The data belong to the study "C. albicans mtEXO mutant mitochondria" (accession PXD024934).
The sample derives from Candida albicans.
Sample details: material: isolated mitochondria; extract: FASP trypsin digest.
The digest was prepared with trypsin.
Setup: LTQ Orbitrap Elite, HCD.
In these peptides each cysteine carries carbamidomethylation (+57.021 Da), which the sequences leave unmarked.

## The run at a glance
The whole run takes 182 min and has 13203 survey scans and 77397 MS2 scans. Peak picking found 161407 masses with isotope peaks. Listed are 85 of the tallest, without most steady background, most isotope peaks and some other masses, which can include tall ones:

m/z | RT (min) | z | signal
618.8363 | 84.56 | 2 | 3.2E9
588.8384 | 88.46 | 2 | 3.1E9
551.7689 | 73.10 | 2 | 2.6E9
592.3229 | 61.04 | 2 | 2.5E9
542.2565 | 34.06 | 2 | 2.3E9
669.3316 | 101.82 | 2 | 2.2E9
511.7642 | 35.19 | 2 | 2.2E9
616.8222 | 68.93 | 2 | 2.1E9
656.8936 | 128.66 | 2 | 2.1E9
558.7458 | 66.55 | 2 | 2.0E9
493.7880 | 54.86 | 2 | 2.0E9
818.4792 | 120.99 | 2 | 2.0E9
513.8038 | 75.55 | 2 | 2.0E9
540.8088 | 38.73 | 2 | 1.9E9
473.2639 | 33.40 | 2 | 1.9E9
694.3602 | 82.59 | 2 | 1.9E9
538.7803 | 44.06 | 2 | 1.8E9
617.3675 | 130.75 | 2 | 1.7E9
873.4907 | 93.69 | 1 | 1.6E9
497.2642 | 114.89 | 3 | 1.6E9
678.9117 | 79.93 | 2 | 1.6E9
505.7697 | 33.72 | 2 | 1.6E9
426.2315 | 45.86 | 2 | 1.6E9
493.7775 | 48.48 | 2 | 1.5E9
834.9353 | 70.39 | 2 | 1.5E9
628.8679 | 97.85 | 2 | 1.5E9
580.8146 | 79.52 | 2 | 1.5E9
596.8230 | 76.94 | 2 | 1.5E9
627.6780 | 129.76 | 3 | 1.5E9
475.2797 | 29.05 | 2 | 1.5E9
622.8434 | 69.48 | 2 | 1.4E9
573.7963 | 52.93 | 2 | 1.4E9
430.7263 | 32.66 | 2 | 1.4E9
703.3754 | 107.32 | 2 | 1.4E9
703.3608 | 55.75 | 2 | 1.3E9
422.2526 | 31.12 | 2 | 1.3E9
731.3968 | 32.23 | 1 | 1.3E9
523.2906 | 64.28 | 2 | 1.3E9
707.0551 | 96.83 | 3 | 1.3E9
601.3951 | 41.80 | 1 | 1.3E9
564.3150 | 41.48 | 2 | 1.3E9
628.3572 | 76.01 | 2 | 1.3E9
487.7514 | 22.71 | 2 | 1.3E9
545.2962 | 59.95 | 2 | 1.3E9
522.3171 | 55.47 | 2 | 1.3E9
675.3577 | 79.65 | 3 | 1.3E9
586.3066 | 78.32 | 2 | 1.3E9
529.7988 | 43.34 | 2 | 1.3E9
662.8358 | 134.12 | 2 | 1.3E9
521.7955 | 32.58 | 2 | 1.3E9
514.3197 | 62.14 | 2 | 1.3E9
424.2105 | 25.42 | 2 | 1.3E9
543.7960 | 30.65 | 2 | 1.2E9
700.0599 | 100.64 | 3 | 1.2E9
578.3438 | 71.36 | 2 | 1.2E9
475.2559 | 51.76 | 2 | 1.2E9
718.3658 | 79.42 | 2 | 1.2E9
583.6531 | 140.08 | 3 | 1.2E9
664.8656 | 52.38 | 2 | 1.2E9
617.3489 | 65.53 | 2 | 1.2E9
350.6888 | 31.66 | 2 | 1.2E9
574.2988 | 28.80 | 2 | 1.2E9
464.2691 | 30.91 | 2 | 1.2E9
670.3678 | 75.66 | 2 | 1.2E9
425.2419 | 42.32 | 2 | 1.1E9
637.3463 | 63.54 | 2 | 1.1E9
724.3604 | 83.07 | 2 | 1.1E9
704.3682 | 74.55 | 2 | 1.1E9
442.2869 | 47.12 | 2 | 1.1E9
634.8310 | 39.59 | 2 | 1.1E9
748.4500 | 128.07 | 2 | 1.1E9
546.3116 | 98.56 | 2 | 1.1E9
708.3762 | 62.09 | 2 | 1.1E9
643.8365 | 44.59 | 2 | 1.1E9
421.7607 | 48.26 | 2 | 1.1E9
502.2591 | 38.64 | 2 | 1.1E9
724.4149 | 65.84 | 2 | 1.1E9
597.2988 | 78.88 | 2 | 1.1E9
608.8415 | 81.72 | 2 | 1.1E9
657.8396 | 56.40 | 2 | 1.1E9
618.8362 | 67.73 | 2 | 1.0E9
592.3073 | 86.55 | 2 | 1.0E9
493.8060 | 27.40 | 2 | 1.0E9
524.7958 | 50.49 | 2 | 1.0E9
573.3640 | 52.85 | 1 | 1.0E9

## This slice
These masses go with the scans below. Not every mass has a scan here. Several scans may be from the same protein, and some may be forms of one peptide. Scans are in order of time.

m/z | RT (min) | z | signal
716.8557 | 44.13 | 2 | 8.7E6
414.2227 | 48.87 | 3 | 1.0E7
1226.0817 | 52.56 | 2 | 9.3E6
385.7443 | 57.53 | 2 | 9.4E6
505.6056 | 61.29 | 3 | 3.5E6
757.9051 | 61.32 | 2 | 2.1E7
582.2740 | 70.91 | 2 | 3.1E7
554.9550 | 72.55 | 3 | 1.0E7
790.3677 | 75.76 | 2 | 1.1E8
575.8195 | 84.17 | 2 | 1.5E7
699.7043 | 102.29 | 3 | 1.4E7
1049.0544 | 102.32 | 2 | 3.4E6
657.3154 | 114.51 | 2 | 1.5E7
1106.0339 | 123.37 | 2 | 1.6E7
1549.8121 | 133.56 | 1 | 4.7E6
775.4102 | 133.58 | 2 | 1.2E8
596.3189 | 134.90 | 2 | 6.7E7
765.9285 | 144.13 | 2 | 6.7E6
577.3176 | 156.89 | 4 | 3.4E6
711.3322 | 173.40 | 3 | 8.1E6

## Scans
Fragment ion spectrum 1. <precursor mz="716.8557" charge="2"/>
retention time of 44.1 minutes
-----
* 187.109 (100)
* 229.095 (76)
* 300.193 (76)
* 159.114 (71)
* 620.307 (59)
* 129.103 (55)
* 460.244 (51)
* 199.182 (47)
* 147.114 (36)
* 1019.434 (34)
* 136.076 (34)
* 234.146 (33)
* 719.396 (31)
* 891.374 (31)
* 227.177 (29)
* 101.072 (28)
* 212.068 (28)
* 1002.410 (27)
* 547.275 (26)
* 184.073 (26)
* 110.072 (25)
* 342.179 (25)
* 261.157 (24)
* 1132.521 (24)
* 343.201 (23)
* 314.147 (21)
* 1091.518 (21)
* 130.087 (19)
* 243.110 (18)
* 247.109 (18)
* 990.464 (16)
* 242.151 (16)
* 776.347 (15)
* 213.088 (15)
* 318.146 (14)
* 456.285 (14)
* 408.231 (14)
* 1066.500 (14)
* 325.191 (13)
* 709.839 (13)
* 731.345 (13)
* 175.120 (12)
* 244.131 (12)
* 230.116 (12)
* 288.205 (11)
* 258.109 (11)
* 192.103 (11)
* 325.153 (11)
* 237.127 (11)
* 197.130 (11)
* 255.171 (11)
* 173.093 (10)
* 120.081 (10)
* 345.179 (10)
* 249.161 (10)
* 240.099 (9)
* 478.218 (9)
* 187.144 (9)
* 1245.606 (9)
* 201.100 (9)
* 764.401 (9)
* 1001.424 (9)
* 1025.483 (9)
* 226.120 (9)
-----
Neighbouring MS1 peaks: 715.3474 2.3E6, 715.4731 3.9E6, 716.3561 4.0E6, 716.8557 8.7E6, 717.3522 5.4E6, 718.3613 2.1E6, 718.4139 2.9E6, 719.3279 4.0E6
Labelled peaks:
b2 187.109
b3 300.193
a2 159.114
y1-H2O 129.103
y4 460.244
y1 147.114
y9 1019.434
y2 234.146
y8 891.374
imm(Q) 101.072
y9-NH3 1002.410
y5 547.275
y10 1132.521
y1-NH3 130.087
y7 776.347
y3-H2O 345.179
y11 1245.606
y9-H2O 1001.424
Possible sequences:
- SVLIQDNDSPESK with an M+1 precursor 99%
Source protein: Png2p (PNG2, A0A1D8PHH2)

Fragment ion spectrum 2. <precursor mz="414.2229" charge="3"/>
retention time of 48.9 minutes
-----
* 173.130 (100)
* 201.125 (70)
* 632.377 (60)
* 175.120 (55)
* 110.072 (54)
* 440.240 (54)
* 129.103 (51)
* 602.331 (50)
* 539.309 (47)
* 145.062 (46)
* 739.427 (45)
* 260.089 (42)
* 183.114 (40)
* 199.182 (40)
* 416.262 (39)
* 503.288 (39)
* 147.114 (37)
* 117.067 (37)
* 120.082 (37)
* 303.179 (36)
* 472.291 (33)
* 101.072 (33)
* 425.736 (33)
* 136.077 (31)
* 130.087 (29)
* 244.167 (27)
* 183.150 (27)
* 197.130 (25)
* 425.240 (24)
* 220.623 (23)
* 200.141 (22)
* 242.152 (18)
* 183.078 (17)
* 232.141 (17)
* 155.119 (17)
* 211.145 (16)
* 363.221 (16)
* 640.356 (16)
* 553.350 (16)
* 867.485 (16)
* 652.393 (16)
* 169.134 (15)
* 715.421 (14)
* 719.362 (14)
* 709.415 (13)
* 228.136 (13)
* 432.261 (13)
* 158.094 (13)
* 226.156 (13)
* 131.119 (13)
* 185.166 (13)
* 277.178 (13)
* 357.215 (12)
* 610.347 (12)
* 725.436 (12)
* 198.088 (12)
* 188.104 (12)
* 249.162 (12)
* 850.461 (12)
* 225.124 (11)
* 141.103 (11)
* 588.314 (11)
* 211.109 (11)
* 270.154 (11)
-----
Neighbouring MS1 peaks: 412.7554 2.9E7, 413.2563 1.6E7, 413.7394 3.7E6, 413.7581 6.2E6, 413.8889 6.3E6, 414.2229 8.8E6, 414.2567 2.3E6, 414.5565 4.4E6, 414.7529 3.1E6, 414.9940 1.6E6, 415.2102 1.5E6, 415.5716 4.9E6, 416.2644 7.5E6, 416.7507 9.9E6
Labelled peaks:
y1 175.120
imm(H) 110.072
y4 440.240
y5 539.309
b2 145.062
y7 739.427
b3 260.089
a2 117.067
y3 303.179
imm(Q) 101.072
y8-NH3++ 425.736
y8-H2O++ 425.240
y4++ 220.623
y2 232.141
y8 867.485
y6 652.393
y1-NH3 158.094
y8-NH3 850.461
Possible sequences:
- SGDIQSIVHAGR with an M+1 precursor 99%
Source protein: Png2p (PNG2, A0A1D8PHH2)

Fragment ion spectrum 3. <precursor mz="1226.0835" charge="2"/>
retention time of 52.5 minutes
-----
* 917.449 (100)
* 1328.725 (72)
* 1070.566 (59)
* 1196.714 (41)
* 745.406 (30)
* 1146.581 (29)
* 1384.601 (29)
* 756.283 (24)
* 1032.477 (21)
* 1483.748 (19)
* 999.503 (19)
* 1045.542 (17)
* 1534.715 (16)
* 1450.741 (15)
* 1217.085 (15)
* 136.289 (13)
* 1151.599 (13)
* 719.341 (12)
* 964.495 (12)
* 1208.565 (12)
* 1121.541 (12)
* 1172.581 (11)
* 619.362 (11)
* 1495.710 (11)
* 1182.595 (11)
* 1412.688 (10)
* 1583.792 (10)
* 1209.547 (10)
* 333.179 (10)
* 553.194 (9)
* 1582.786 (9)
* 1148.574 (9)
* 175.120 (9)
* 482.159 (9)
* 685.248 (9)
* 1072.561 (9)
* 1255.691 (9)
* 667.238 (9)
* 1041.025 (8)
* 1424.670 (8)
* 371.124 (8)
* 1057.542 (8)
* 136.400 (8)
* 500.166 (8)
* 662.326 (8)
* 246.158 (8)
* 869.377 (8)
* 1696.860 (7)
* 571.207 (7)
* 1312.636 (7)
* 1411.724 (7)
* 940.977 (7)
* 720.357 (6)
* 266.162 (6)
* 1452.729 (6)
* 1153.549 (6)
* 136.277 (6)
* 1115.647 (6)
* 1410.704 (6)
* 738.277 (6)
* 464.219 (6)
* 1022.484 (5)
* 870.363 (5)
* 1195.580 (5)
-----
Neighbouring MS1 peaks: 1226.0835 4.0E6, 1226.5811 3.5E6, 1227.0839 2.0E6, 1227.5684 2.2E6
Labelled peaks: none made
Possible sequences: no peptide assigned

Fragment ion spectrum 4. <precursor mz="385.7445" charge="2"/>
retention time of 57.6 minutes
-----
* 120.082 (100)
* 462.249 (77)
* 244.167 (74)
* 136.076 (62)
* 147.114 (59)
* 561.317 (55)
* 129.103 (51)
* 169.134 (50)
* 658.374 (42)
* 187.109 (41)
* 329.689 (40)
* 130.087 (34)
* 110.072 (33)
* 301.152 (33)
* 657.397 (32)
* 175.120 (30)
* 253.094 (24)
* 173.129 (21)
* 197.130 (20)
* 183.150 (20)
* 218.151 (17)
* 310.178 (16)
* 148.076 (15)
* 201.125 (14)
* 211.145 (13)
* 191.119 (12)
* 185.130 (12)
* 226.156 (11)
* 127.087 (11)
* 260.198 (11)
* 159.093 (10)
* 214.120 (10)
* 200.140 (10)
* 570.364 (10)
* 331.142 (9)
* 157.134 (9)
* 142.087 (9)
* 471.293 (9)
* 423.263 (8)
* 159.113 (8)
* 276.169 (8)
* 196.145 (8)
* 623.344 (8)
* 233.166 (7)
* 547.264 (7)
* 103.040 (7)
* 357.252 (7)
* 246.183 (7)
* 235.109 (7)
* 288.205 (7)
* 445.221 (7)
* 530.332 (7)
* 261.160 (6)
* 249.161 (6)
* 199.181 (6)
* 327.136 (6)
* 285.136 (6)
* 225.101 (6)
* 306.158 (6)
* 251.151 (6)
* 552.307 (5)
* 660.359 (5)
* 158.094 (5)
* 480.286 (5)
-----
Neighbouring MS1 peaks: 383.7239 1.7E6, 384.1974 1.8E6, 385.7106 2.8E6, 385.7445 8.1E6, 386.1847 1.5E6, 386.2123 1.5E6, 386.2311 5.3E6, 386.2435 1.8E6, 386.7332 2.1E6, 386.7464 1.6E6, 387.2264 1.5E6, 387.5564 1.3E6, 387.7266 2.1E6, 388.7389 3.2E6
Labelled peaks:
y2 244.167
y1 147.114
y1-H2O 129.103
y1-NH3 130.087
internal SVN 301.152
y6 657.397
a2 173.129
b2 201.125
y2-H2O 226.156
y5 570.364
y4 471.293
y3 357.252
Possible sequences:
- LSVNLPK 99%
Source protein: Png2p (PNG2, A0A1D8PHH2)

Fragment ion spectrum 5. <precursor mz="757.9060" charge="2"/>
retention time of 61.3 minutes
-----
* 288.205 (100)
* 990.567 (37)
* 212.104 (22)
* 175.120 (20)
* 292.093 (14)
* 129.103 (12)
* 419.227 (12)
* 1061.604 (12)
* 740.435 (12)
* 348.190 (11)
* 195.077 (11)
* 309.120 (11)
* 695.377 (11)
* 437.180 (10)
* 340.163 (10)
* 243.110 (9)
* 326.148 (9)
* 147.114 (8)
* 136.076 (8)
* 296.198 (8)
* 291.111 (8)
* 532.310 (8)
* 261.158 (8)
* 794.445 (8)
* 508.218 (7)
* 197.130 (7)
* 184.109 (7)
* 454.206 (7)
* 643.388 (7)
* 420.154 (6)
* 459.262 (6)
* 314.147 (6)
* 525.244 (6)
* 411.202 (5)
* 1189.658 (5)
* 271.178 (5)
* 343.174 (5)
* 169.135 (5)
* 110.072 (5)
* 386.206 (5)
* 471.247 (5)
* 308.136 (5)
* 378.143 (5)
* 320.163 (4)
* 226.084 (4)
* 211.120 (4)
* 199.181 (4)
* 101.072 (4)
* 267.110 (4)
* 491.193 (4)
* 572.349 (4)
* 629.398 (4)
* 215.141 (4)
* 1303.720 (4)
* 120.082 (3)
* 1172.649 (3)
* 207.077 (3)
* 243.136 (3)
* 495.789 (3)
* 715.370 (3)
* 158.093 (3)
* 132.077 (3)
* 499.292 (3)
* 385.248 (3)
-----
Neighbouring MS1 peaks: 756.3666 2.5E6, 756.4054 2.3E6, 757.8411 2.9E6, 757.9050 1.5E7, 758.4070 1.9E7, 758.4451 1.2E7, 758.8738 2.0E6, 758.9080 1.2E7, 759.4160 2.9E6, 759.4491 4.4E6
Labelled peaks:
y9 990.567
b2 212.104
y1-H2O 129.103
y4 419.227
y10 1061.604
y3 348.190
b2-NH3 195.077
b3-NH3 309.120
y6 695.377
b4-NH3 437.180
internal PNQ 340.163
internal NQ 243.110
b3 326.148
y1 147.114
imm(Y) 136.076
internal PVV 296.198
y5 532.310
y2 261.158
y7 794.445
b5-NH3 508.218
internal PV 197.130
a2 184.109
b4 454.206
internal PVVYLA 643.388
internal PVVY 459.262
internal NQA 314.147
b5 525.244
internal PNQA 411.202
y11 1189.658
internal PV-CO 169.135
internal LASN 386.206
b3-H2O 308.136
imm(Q) 101.072
internal PVVYL 572.349
y9++ 495.789
Possible sequences:
- NPNQAPVVYLASNK 99%
Source protein: Png2p (PNG2, A0A1D8PHH2)

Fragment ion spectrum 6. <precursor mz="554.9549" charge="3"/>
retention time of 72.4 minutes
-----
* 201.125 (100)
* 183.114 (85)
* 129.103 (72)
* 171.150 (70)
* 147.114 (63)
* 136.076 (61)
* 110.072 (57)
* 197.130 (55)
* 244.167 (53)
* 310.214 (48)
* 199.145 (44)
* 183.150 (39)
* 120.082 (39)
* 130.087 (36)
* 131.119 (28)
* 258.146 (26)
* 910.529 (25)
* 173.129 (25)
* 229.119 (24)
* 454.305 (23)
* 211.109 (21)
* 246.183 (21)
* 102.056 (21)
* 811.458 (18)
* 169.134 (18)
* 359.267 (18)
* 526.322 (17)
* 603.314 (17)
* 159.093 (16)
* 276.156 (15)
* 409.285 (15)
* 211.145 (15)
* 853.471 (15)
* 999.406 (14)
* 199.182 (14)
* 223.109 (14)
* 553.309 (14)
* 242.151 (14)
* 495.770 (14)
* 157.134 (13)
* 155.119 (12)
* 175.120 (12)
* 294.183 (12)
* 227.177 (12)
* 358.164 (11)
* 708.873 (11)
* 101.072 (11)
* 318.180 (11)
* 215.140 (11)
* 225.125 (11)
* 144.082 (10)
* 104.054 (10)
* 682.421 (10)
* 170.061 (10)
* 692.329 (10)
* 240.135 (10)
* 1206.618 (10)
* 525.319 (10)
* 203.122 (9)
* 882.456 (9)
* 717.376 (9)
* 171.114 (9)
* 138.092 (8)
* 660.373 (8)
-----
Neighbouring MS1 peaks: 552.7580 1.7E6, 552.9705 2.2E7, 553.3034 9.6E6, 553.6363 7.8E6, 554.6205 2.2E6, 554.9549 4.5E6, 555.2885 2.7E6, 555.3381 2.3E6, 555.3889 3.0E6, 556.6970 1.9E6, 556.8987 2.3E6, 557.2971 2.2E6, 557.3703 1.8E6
Labelled peaks:
a2 201.125
y1-H2O 129.103
y1 147.114
imm(Y) 136.076
imm(H) 110.072
y1-NH3 130.087
y2-H2O 258.146
b2 229.119
b2-H2O 211.109
a1 102.056
y10++ 603.314
y2 276.156
y7 853.471
y8++ 495.770
y12++ 717.376
Possible sequences:
- EVDITNHSLTYIEK with an M+1 precursor 90%
Source protein: Erg251p (ERG251, A0A1D8PLB5)

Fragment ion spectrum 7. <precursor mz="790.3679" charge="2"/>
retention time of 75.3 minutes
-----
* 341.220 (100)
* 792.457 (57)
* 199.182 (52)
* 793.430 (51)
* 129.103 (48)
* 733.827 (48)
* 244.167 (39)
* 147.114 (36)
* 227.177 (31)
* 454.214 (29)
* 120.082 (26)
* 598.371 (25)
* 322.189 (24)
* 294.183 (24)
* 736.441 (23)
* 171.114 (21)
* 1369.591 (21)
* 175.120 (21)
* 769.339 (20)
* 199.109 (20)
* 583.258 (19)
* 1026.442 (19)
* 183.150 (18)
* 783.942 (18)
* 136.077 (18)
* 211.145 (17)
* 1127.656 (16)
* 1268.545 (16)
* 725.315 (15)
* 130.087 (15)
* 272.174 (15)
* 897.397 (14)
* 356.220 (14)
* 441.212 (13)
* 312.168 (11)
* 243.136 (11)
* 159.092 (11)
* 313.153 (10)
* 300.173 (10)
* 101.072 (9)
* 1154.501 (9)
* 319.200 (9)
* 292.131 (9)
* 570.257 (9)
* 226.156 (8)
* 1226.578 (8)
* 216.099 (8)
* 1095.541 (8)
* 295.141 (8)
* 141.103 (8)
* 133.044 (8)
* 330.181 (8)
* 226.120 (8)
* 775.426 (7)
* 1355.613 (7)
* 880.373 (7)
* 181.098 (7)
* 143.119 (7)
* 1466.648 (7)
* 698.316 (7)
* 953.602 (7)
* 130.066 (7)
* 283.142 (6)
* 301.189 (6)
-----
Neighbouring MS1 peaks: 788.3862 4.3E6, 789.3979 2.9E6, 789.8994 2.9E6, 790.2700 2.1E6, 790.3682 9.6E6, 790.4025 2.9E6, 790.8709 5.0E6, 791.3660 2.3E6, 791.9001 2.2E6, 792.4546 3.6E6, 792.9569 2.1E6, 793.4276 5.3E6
Labelled peaks:
y1-H2O 129.103
y11++ 733.827
y1 147.114
y3 454.214
imm(F) 120.082
y2 294.183
y10 1369.591
y5 769.339
y4 583.258
y7 1026.442
a2 183.150
b2 211.145
y9 1268.545
y11-NH3++ 725.315
y1-NH3 130.087
y6 897.397
internal PTNQ 441.212
imm(W) 159.092
internal PTN 313.153
imm(Q) 101.072
y8 1154.501
internal PTNQE 570.257
internal PTN-H2O 295.141
imm(C(cam)) 133.044
y6-NH3 880.373
y11 1466.648
internal PTNQEQ 698.316
Possible sequences:
- IPTNQEQWECFK 99%
Source protein: Erg251p (ERG251, A0A1D8PLB5)

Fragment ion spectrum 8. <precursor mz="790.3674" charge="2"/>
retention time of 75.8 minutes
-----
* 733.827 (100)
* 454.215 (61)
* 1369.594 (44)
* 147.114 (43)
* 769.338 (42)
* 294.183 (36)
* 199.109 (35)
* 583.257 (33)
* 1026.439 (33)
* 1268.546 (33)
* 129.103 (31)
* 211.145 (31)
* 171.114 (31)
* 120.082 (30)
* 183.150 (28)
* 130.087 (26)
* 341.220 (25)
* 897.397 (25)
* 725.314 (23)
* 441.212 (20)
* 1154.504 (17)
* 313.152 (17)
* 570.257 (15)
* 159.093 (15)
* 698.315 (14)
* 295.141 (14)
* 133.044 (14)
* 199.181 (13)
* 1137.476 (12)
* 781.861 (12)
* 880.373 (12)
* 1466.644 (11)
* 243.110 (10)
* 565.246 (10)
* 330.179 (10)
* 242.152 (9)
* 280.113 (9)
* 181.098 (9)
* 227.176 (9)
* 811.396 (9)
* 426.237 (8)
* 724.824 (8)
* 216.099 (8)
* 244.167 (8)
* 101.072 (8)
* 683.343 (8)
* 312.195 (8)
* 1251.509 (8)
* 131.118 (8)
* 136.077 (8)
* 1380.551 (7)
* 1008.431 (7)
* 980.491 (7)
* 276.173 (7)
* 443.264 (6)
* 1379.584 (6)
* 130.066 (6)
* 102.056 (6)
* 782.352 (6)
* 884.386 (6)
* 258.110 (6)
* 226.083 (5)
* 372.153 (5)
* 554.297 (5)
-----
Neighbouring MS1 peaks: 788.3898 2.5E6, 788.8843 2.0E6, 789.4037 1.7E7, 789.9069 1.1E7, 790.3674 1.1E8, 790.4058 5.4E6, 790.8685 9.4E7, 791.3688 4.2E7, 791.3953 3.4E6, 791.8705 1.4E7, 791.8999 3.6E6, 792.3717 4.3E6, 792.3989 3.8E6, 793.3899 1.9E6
Same precursor as scan 7. The peaks in common include that scan's y5, y6, y7, y8, y9, y10, y11 and y11++.
Labelled peaks:
y11++ 733.827
y3 454.215
y10 1369.594
y1 147.114
y5 769.338
y2 294.183
internal PT 199.109
y4 583.257
y7 1026.439
y9 1268.546
y1-H2O 129.103
b2 211.145
internal PT-CO 171.114
imm(F) 120.082
a2 183.150
y1-NH3 130.087
y6 897.397
y11-NH3++ 725.314
internal PTNQ 441.212
y8 1154.504
internal PTN 313.152
internal PTNQE 570.257
imm(W) 159.093
internal PTNQEQ 698.315
internal PTN-H2O 295.141
imm(C(cam)) 133.044
y8-NH3 1137.476
precursor-NH3++ 781.861
y6-NH3 880.373
y11 1466.644
internal NQ 243.110
y4-H2O 565.246
internal PT-H2O 181.098
b7 811.396
b4 426.237
y11-H2O++ 724.824
internal TN 216.099
imm(Q) 101.072
b6 683.343
b3 312.195
y9-NH3 1251.509
y7-H2O 1008.431
y2-H2O 276.173
imm(E) 102.056
internal QE 258.110
internal NQE 372.153
b5 554.297
Possible sequences:
- IPTNQEQWECFK 99%
Source protein: Erg251p (ERG251, A0A1D8PLB5)

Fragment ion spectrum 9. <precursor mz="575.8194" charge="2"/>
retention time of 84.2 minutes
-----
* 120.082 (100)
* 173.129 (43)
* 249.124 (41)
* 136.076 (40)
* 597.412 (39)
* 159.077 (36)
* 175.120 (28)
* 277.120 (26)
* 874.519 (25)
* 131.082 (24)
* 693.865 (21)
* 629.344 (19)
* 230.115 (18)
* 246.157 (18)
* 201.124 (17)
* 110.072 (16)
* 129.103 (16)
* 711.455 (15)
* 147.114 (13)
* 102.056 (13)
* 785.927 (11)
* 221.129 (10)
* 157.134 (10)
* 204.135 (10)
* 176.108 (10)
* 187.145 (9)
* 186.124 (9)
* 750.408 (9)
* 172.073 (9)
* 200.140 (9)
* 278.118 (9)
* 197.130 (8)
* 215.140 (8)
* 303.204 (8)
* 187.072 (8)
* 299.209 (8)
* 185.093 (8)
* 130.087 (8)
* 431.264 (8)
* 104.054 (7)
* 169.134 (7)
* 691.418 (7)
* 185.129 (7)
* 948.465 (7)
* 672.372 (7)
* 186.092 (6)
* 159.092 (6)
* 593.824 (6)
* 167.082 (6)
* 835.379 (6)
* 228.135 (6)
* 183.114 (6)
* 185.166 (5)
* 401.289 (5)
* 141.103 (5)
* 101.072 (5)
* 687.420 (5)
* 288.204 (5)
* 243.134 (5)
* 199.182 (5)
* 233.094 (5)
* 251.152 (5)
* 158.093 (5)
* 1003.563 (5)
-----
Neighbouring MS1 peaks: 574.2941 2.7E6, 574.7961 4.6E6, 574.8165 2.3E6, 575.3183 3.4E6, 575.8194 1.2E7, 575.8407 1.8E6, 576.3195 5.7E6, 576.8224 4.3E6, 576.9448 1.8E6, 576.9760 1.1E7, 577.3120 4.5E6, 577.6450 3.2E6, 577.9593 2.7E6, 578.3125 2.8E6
Labelled peaks:
imm(F) 120.082
a2 249.124
imm(Y) 136.076
y5 597.412
y1 175.120
b2 277.120
y7 874.519
y6 711.455
imm(E) 102.056
y5++ 299.209
y3 401.289
y2 288.204
y1-NH3 158.093
y8 1003.563
Possible sequences:
- FEYNPVIIR 99%
Source protein: Serine protease (CAALFM_C601470WA, A0A1D8PPM2)

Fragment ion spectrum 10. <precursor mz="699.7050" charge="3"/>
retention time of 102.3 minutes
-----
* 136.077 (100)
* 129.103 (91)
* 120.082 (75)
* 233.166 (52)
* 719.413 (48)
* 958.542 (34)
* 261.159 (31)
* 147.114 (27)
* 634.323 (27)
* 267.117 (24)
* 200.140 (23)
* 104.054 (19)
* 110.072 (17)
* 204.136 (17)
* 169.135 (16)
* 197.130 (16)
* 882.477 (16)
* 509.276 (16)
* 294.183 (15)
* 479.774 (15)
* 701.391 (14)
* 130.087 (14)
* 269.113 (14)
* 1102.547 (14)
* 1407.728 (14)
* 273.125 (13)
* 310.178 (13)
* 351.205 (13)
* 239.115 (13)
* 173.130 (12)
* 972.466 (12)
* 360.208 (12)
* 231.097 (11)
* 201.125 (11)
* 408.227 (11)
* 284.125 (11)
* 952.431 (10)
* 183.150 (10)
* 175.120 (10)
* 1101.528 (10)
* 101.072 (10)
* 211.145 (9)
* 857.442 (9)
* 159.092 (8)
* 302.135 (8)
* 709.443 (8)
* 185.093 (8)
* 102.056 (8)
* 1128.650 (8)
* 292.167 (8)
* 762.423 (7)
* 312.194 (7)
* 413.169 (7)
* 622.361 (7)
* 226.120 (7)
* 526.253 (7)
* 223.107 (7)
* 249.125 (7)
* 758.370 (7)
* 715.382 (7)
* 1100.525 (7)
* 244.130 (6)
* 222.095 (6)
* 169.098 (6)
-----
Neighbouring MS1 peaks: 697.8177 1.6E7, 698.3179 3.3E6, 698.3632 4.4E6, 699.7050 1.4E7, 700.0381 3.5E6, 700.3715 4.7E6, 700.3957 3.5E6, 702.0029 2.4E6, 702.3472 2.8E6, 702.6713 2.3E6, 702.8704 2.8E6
Labelled peaks:
imm(Y) 136.077
y1-H2O 129.103
imm(F) 120.082
a2 233.166
y6 719.413
b2 261.159
y1 147.114
internal AK 200.140
y7 882.477
y4 509.276
internal PLT-H2O 294.183
y1-NH3 130.087
b10 1102.547
y12 1407.728
y6-H2O++ 351.205
y6++ 360.208
internal TE 231.097
y3 408.227
internal PAD 284.125
internal PL-CO 183.150
internal PL 211.145
internal TEA 302.135
imm(E) 102.056
internal PLT 312.194
internal PADE 413.169
y5 622.361
internal PADEI 526.253
internal FT 249.125
y2-NH3 244.130
internal PA 169.098
Possible sequences:
- IFTEAKPADEIYPLTFNK 99%
Source protein: Png2p (PNG2, A0A1D8PHH2)

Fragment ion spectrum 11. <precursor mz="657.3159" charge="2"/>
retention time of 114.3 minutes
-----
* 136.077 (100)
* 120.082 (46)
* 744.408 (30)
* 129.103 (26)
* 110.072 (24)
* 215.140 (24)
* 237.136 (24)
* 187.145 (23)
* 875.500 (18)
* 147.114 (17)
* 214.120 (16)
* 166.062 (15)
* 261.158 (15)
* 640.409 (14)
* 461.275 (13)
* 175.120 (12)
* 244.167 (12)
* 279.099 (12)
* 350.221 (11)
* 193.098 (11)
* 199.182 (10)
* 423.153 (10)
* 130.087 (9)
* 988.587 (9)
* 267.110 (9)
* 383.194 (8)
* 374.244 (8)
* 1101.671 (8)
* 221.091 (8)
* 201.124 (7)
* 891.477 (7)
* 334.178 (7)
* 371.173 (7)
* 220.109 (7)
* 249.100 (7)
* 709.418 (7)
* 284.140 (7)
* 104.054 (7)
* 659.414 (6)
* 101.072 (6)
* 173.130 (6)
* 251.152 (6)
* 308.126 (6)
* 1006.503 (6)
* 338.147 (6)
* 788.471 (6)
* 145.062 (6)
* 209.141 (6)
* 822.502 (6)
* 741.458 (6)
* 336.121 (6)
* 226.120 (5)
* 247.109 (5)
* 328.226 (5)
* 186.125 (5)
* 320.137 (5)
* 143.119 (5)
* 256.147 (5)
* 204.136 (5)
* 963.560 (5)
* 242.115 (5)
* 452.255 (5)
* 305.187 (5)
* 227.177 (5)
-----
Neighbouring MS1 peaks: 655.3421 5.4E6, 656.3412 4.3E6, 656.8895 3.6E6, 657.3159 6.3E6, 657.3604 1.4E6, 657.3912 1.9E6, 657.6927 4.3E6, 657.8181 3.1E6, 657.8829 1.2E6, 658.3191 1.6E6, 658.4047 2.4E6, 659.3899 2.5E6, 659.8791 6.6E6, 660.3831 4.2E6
Labelled peaks:
imm(Y) 136.077
imm(F) 120.082
y6 744.408
y1-H2O 129.103
y1 147.114
y2 261.158
y4 461.275
b4 423.153
y1-NH3 130.087
y3 374.244
y7 891.477
internal PWS 371.173
b3 308.126
y8 1006.503
b2 145.062
internal GYD 336.121
Possible sequences:
- SGYDFPWSLNK 99%
Source protein: Erg251p (ERG251, A0A1D8PLB5)

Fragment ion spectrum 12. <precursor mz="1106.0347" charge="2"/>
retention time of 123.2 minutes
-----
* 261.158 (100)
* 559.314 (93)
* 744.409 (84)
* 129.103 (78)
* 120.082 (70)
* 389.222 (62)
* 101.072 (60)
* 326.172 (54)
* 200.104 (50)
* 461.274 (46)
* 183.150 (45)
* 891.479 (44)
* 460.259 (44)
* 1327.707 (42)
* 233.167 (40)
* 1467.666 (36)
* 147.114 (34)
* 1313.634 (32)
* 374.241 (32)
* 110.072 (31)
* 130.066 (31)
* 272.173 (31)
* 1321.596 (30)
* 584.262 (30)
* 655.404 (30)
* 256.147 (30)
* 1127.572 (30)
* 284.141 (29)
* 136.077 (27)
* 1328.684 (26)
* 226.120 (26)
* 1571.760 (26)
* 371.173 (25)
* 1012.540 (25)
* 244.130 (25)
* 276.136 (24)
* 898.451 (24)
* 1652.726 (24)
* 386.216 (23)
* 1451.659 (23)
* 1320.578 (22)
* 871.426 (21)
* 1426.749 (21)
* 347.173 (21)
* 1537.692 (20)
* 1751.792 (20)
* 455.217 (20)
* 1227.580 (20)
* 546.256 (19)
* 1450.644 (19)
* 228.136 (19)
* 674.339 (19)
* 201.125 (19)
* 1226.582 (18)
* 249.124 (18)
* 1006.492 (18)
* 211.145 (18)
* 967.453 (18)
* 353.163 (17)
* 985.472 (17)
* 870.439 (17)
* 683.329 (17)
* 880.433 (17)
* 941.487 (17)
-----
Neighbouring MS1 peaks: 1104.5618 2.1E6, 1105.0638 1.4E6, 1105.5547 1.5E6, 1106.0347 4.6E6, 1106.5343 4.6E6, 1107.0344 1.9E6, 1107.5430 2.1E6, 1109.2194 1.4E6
Compared with scan 11, this peptide measures about 897.44 Da heavier. Shared peaks include that scan's y1, y3, y4, y6, y7 and y8. Shifted by that mass: that scan's b4 to 1320.578 (b12 here).
Labelled peaks:
b2 261.158
b5 559.314
y6 744.409
y1-H2O 129.103
imm(F) 120.082
b3 389.222
imm(Q) 101.072
internal QA 200.104
y4 461.274
y7 891.479
b4 460.259
a2 233.167
b13 1467.666
y1 147.114
y11 1313.634
y3 374.241
imm(H) 110.072
internal PW 284.141
imm(Y) 136.077
internal PWS 371.173
y2-NH3 244.130
internal FQ 276.136
b8 898.451
y14 1652.726
b13-NH3 isotope 1451.659
b12 1320.578
internal FQA 347.173
y13 1537.692
y15 1751.792
y10 isotope 1227.580
b13-NH3 1450.644
internal LN 228.136
b6 674.339
internal SL 201.125
y10 1226.582
y8 1006.492
b9-H2O 967.453
internal PWS-H2O 353.163
b9 985.472
b8-H2O 880.433
Possible sequences:
- LFQAVDSHSGYDFPWSLNK 99%
Source protein: Erg251p (ERG251, A0A1D8PLB5)

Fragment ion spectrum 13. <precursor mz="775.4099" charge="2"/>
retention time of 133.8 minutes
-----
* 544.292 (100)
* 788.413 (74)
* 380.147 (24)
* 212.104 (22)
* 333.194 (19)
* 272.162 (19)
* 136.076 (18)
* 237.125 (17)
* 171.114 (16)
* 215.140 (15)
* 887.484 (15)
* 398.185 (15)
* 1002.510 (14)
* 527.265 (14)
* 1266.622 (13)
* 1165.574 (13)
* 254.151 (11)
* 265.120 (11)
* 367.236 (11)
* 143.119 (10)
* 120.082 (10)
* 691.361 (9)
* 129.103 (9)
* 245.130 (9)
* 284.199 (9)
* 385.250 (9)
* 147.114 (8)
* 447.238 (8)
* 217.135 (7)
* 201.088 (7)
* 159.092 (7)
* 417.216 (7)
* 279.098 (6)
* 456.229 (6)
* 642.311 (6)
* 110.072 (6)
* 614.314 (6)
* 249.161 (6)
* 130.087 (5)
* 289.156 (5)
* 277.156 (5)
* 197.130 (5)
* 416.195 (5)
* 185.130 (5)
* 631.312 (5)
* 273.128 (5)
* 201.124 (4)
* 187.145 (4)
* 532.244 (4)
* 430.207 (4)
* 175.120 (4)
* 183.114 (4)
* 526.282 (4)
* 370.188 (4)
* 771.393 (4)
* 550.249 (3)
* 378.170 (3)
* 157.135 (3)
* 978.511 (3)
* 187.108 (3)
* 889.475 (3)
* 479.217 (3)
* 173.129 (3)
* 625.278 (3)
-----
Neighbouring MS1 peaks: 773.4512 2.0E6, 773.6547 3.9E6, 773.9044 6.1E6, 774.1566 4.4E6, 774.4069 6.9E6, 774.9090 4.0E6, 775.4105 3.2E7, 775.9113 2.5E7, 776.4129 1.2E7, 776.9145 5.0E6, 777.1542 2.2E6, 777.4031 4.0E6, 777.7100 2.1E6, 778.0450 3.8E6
Labelled peaks:
y4 544.292
y6 788.413
internal TYD 380.147
internal PN 212.104
y2 333.194
internal GIT 272.162
imm(Y) 136.076
internal TY-CO 237.125
b2 171.114
internal IT 215.140
y7 887.484
internal PNW 398.185
y8 1002.510
y4-NH3 527.265
y10 1266.622
y9 1165.574
internal GIT-H2O 254.151
internal TY 265.120
b4-H2O 367.236
a2 143.119
imm(F) 120.082
y5 691.361
y1-H2O 129.103
internal PF 245.130
b3 284.199
b4 385.250
y1 147.114
y3 447.238
internal PF-CO 217.135
imm(W) 159.092
internal YD 279.098
internal PFPN 456.229
internal PFPNW 642.311
y1-NH3 130.087
internal VP 197.130
internal IT-CO 187.145
y3-NH3 430.207
y4-H2O 526.282
y6-NH3 771.393
internal YDV 378.170
internal TYDV 479.217
Possible sequences:
- LGITYDVPFPNWK 99%
Source protein: Erg251p (ERG251, A0A1D8PLB5)

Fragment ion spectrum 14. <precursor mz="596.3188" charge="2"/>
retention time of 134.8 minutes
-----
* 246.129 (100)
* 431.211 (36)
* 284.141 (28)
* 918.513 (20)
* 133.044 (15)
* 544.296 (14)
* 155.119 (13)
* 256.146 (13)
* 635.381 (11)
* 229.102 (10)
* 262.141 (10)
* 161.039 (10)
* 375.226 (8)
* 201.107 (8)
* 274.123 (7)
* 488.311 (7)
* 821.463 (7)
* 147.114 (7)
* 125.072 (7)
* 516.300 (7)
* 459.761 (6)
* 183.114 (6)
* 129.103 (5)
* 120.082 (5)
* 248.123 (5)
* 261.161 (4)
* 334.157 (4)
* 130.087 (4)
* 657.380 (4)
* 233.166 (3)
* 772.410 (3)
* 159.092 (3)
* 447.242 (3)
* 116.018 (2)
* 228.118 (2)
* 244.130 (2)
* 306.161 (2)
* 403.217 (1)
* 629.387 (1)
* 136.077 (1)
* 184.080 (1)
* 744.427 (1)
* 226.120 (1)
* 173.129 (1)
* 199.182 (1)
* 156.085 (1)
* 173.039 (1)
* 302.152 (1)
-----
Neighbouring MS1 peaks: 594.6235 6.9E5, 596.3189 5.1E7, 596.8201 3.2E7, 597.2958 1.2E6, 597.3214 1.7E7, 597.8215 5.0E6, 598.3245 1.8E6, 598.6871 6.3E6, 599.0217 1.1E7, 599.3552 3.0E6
Labelled peaks:
a2 246.129
internal PWF 431.211
internal PW 284.141
y7 918.513
a1 133.044
internal LPWF 544.296
internal PW-CO 256.146
y5 635.381
y2 262.141
y3 375.226
b2 274.123
y4 488.311
y6 821.463
y1 147.114
y8++ 516.300
y7++ 459.761
y1-H2O 129.103
imm(F) 120.082
internal FI 261.161
internal WF 334.157
y1-NH3 130.087
internal PWFII 657.380
internal FI-CO 233.166
internal PWFIID 772.410
imm(W) 159.092
internal WFI 447.242
y2-H2O 244.130
internal WF-CO 306.161
Possible sequences:
- CLPWFIIDK 99%
Source protein: Erg251p (ERG251, A0A1D8PLB5)

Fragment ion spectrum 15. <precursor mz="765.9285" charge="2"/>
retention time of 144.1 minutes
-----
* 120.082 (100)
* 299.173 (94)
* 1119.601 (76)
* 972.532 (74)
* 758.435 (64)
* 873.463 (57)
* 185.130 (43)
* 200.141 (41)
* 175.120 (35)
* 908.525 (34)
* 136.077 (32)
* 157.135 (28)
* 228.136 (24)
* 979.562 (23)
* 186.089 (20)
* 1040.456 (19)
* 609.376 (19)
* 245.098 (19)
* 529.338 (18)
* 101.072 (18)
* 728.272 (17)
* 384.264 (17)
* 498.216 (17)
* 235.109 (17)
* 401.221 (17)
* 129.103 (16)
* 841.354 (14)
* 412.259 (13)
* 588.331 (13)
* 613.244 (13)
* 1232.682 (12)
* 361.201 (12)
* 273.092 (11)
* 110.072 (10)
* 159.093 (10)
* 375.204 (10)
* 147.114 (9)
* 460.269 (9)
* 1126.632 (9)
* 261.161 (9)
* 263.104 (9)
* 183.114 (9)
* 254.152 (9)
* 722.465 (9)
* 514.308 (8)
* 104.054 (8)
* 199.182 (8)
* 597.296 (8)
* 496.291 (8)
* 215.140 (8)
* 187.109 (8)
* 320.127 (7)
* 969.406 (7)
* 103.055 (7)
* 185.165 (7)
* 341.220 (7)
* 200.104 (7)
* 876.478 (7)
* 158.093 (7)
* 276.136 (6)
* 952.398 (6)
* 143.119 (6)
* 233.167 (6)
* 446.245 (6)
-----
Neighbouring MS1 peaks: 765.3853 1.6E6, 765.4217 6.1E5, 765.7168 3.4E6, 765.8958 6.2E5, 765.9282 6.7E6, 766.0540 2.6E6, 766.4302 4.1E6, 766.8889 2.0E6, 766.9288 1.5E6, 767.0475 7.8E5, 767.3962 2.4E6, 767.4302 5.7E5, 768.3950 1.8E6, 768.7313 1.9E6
Labelled peaks:
imm(F) 120.082
b3 299.173
y9 1119.601
y8 972.532
y6 758.435
y7 873.463
b2 185.130
internal NL-CO 200.141
y1 175.120
a2 157.135
internal NL 228.136
internal AN 186.089
imm(Q) 101.072
a4 384.264
b4 412.259
y4 588.331
y10 1232.682
y2 361.201
imm(W) 159.093
internal NLF 375.204
y3 460.269
internal LF 261.161
internal IQV 341.220
y1-NH3 158.093
internal LF-CO 233.167
internal ANLF 446.245
Possible sequences:
- LANLFVDGIQVWR 99%
Source protein: Png2p (PNG2, A0A1D8PHH2)

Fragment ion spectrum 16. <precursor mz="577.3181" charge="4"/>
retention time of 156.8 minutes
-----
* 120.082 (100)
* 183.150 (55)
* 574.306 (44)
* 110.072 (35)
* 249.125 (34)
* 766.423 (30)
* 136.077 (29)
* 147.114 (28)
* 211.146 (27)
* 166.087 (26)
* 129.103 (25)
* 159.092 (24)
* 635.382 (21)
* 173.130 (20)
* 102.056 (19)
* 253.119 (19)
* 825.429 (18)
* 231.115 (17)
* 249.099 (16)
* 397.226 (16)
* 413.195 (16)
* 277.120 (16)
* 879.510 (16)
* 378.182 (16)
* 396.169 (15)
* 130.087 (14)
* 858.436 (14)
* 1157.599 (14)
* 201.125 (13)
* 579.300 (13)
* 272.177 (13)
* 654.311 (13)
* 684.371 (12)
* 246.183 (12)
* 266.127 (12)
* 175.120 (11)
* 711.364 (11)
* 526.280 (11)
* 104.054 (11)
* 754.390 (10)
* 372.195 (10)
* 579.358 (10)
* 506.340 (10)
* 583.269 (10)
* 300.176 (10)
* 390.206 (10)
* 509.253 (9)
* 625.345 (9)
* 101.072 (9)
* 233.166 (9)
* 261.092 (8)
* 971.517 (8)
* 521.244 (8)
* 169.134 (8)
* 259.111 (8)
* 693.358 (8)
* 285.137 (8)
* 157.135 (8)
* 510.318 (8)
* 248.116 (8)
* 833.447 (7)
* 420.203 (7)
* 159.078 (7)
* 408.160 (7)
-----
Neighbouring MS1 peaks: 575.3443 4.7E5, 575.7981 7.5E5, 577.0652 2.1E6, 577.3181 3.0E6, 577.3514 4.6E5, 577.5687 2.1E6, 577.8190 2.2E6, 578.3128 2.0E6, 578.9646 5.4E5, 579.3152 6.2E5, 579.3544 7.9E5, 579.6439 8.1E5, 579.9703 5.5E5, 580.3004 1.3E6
Labelled peaks:
imm(F) 120.082
internal LP-CO 183.150
y5 574.306
imm(H) 110.072
y1 147.114
internal LP 211.146
y1-H2O 129.103
imm(W) 159.092
imm(E) 102.056
b7 825.429
b2-NH3 249.099
internal PIW 397.226
b3 413.195
y3 378.182
b3-NH3 396.169
y1-NH3 130.087
y7 858.436
y9 1157.599
y2-NH3 201.125
y9++ 579.300
y11++ 684.371
b2 266.127
y6 711.364
b4 526.280
b6 754.390
b4-NH3 509.253
b5 625.345
a1 101.072
y8 971.517
internal HF 285.137
b2-H2O 248.116
Possible sequences:
- QHFLVEALPIWLFHPVCAK with an M+1 precursor 99%
Source protein: Erg251p (ERG251, A0A1D8PLB5)

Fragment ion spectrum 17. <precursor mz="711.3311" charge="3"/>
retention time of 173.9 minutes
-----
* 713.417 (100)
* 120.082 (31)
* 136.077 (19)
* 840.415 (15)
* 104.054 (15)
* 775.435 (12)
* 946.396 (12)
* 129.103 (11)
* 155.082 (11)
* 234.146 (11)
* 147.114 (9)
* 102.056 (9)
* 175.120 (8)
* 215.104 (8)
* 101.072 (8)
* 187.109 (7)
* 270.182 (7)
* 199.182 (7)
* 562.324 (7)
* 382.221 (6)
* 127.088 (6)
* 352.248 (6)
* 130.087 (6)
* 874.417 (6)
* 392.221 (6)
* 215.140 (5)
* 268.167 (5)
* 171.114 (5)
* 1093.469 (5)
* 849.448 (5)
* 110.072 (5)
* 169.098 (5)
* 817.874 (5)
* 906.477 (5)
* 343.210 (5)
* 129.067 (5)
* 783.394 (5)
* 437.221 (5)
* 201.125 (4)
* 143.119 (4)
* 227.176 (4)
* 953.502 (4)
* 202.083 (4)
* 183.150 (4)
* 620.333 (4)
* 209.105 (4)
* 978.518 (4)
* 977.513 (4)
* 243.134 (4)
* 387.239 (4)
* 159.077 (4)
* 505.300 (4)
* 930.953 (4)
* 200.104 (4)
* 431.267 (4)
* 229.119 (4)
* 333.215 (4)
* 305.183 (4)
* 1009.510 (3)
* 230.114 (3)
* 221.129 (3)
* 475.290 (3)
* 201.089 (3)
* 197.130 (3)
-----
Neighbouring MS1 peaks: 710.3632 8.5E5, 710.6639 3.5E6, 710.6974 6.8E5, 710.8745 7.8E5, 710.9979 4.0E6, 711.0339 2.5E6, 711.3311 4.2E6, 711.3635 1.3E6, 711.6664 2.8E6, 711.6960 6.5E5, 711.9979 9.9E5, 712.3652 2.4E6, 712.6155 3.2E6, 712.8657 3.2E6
Labelled peaks: none made
Possible sequences: none found

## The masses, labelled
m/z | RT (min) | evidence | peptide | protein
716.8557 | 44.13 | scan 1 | SVLIQDNDSPESK with an M+1 precursor | PNG2
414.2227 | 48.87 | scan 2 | SGDIQSIVHAGR with an M+1 precursor | PNG2
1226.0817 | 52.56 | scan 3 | unknown | -
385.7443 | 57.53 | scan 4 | LSVNLPK | PNG2
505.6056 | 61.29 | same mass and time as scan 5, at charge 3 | NPNQAPVVYLASNK | PNG2
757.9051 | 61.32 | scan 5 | NPNQAPVVYLASNK | PNG2
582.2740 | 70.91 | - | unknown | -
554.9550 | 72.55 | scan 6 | EVDITNHSLTYIEK with an M+1 precursor | ERG251
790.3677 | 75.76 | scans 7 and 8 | IPTNQEQWECFK | ERG251
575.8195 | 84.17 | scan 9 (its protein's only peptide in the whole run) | FEYNPVIIR | Serine protease (A0A1D8PPM2) (rests on one peptide)
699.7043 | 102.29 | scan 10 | IFTEAKPADEIYPLTFNK | PNG2
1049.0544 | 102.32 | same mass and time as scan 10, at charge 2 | IFTEAKPADEIYPLTFNK | PNG2
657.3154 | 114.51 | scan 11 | SGYDFPWSLNK | ERG251
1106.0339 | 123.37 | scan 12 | LFQAVDSHSGYDFPWSLNK | ERG251
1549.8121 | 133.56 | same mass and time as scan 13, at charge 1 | LGITYDVPFPNWK | ERG251
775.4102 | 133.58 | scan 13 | LGITYDVPFPNWK | ERG251
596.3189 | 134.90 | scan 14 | CLPWFIIDK | ERG251
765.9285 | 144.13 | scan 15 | LANLFVDGIQVWR | PNG2
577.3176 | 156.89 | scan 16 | QHFLVEALPIWLFHPVCAK with an M+1 precursor | ERG251
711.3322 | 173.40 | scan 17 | unknown | -

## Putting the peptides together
- Scans 1, 2, 4, 5, 10 and 15: 6 peptides of Png2p (PNG2, A0A1D8PHH2). These scans cover residues 215-227, 479-517, 745-756 and 760-772 of its 983 residues.
- Scans 6, 7, 8, 11, 12, 13, 14 and 16: 7 peptides of Erg251p (ERG251, A0A1D8PLB5). These scans cover residues 32-45, 77-85, 99-110, 115-146 and 242-260 of its 321 residues.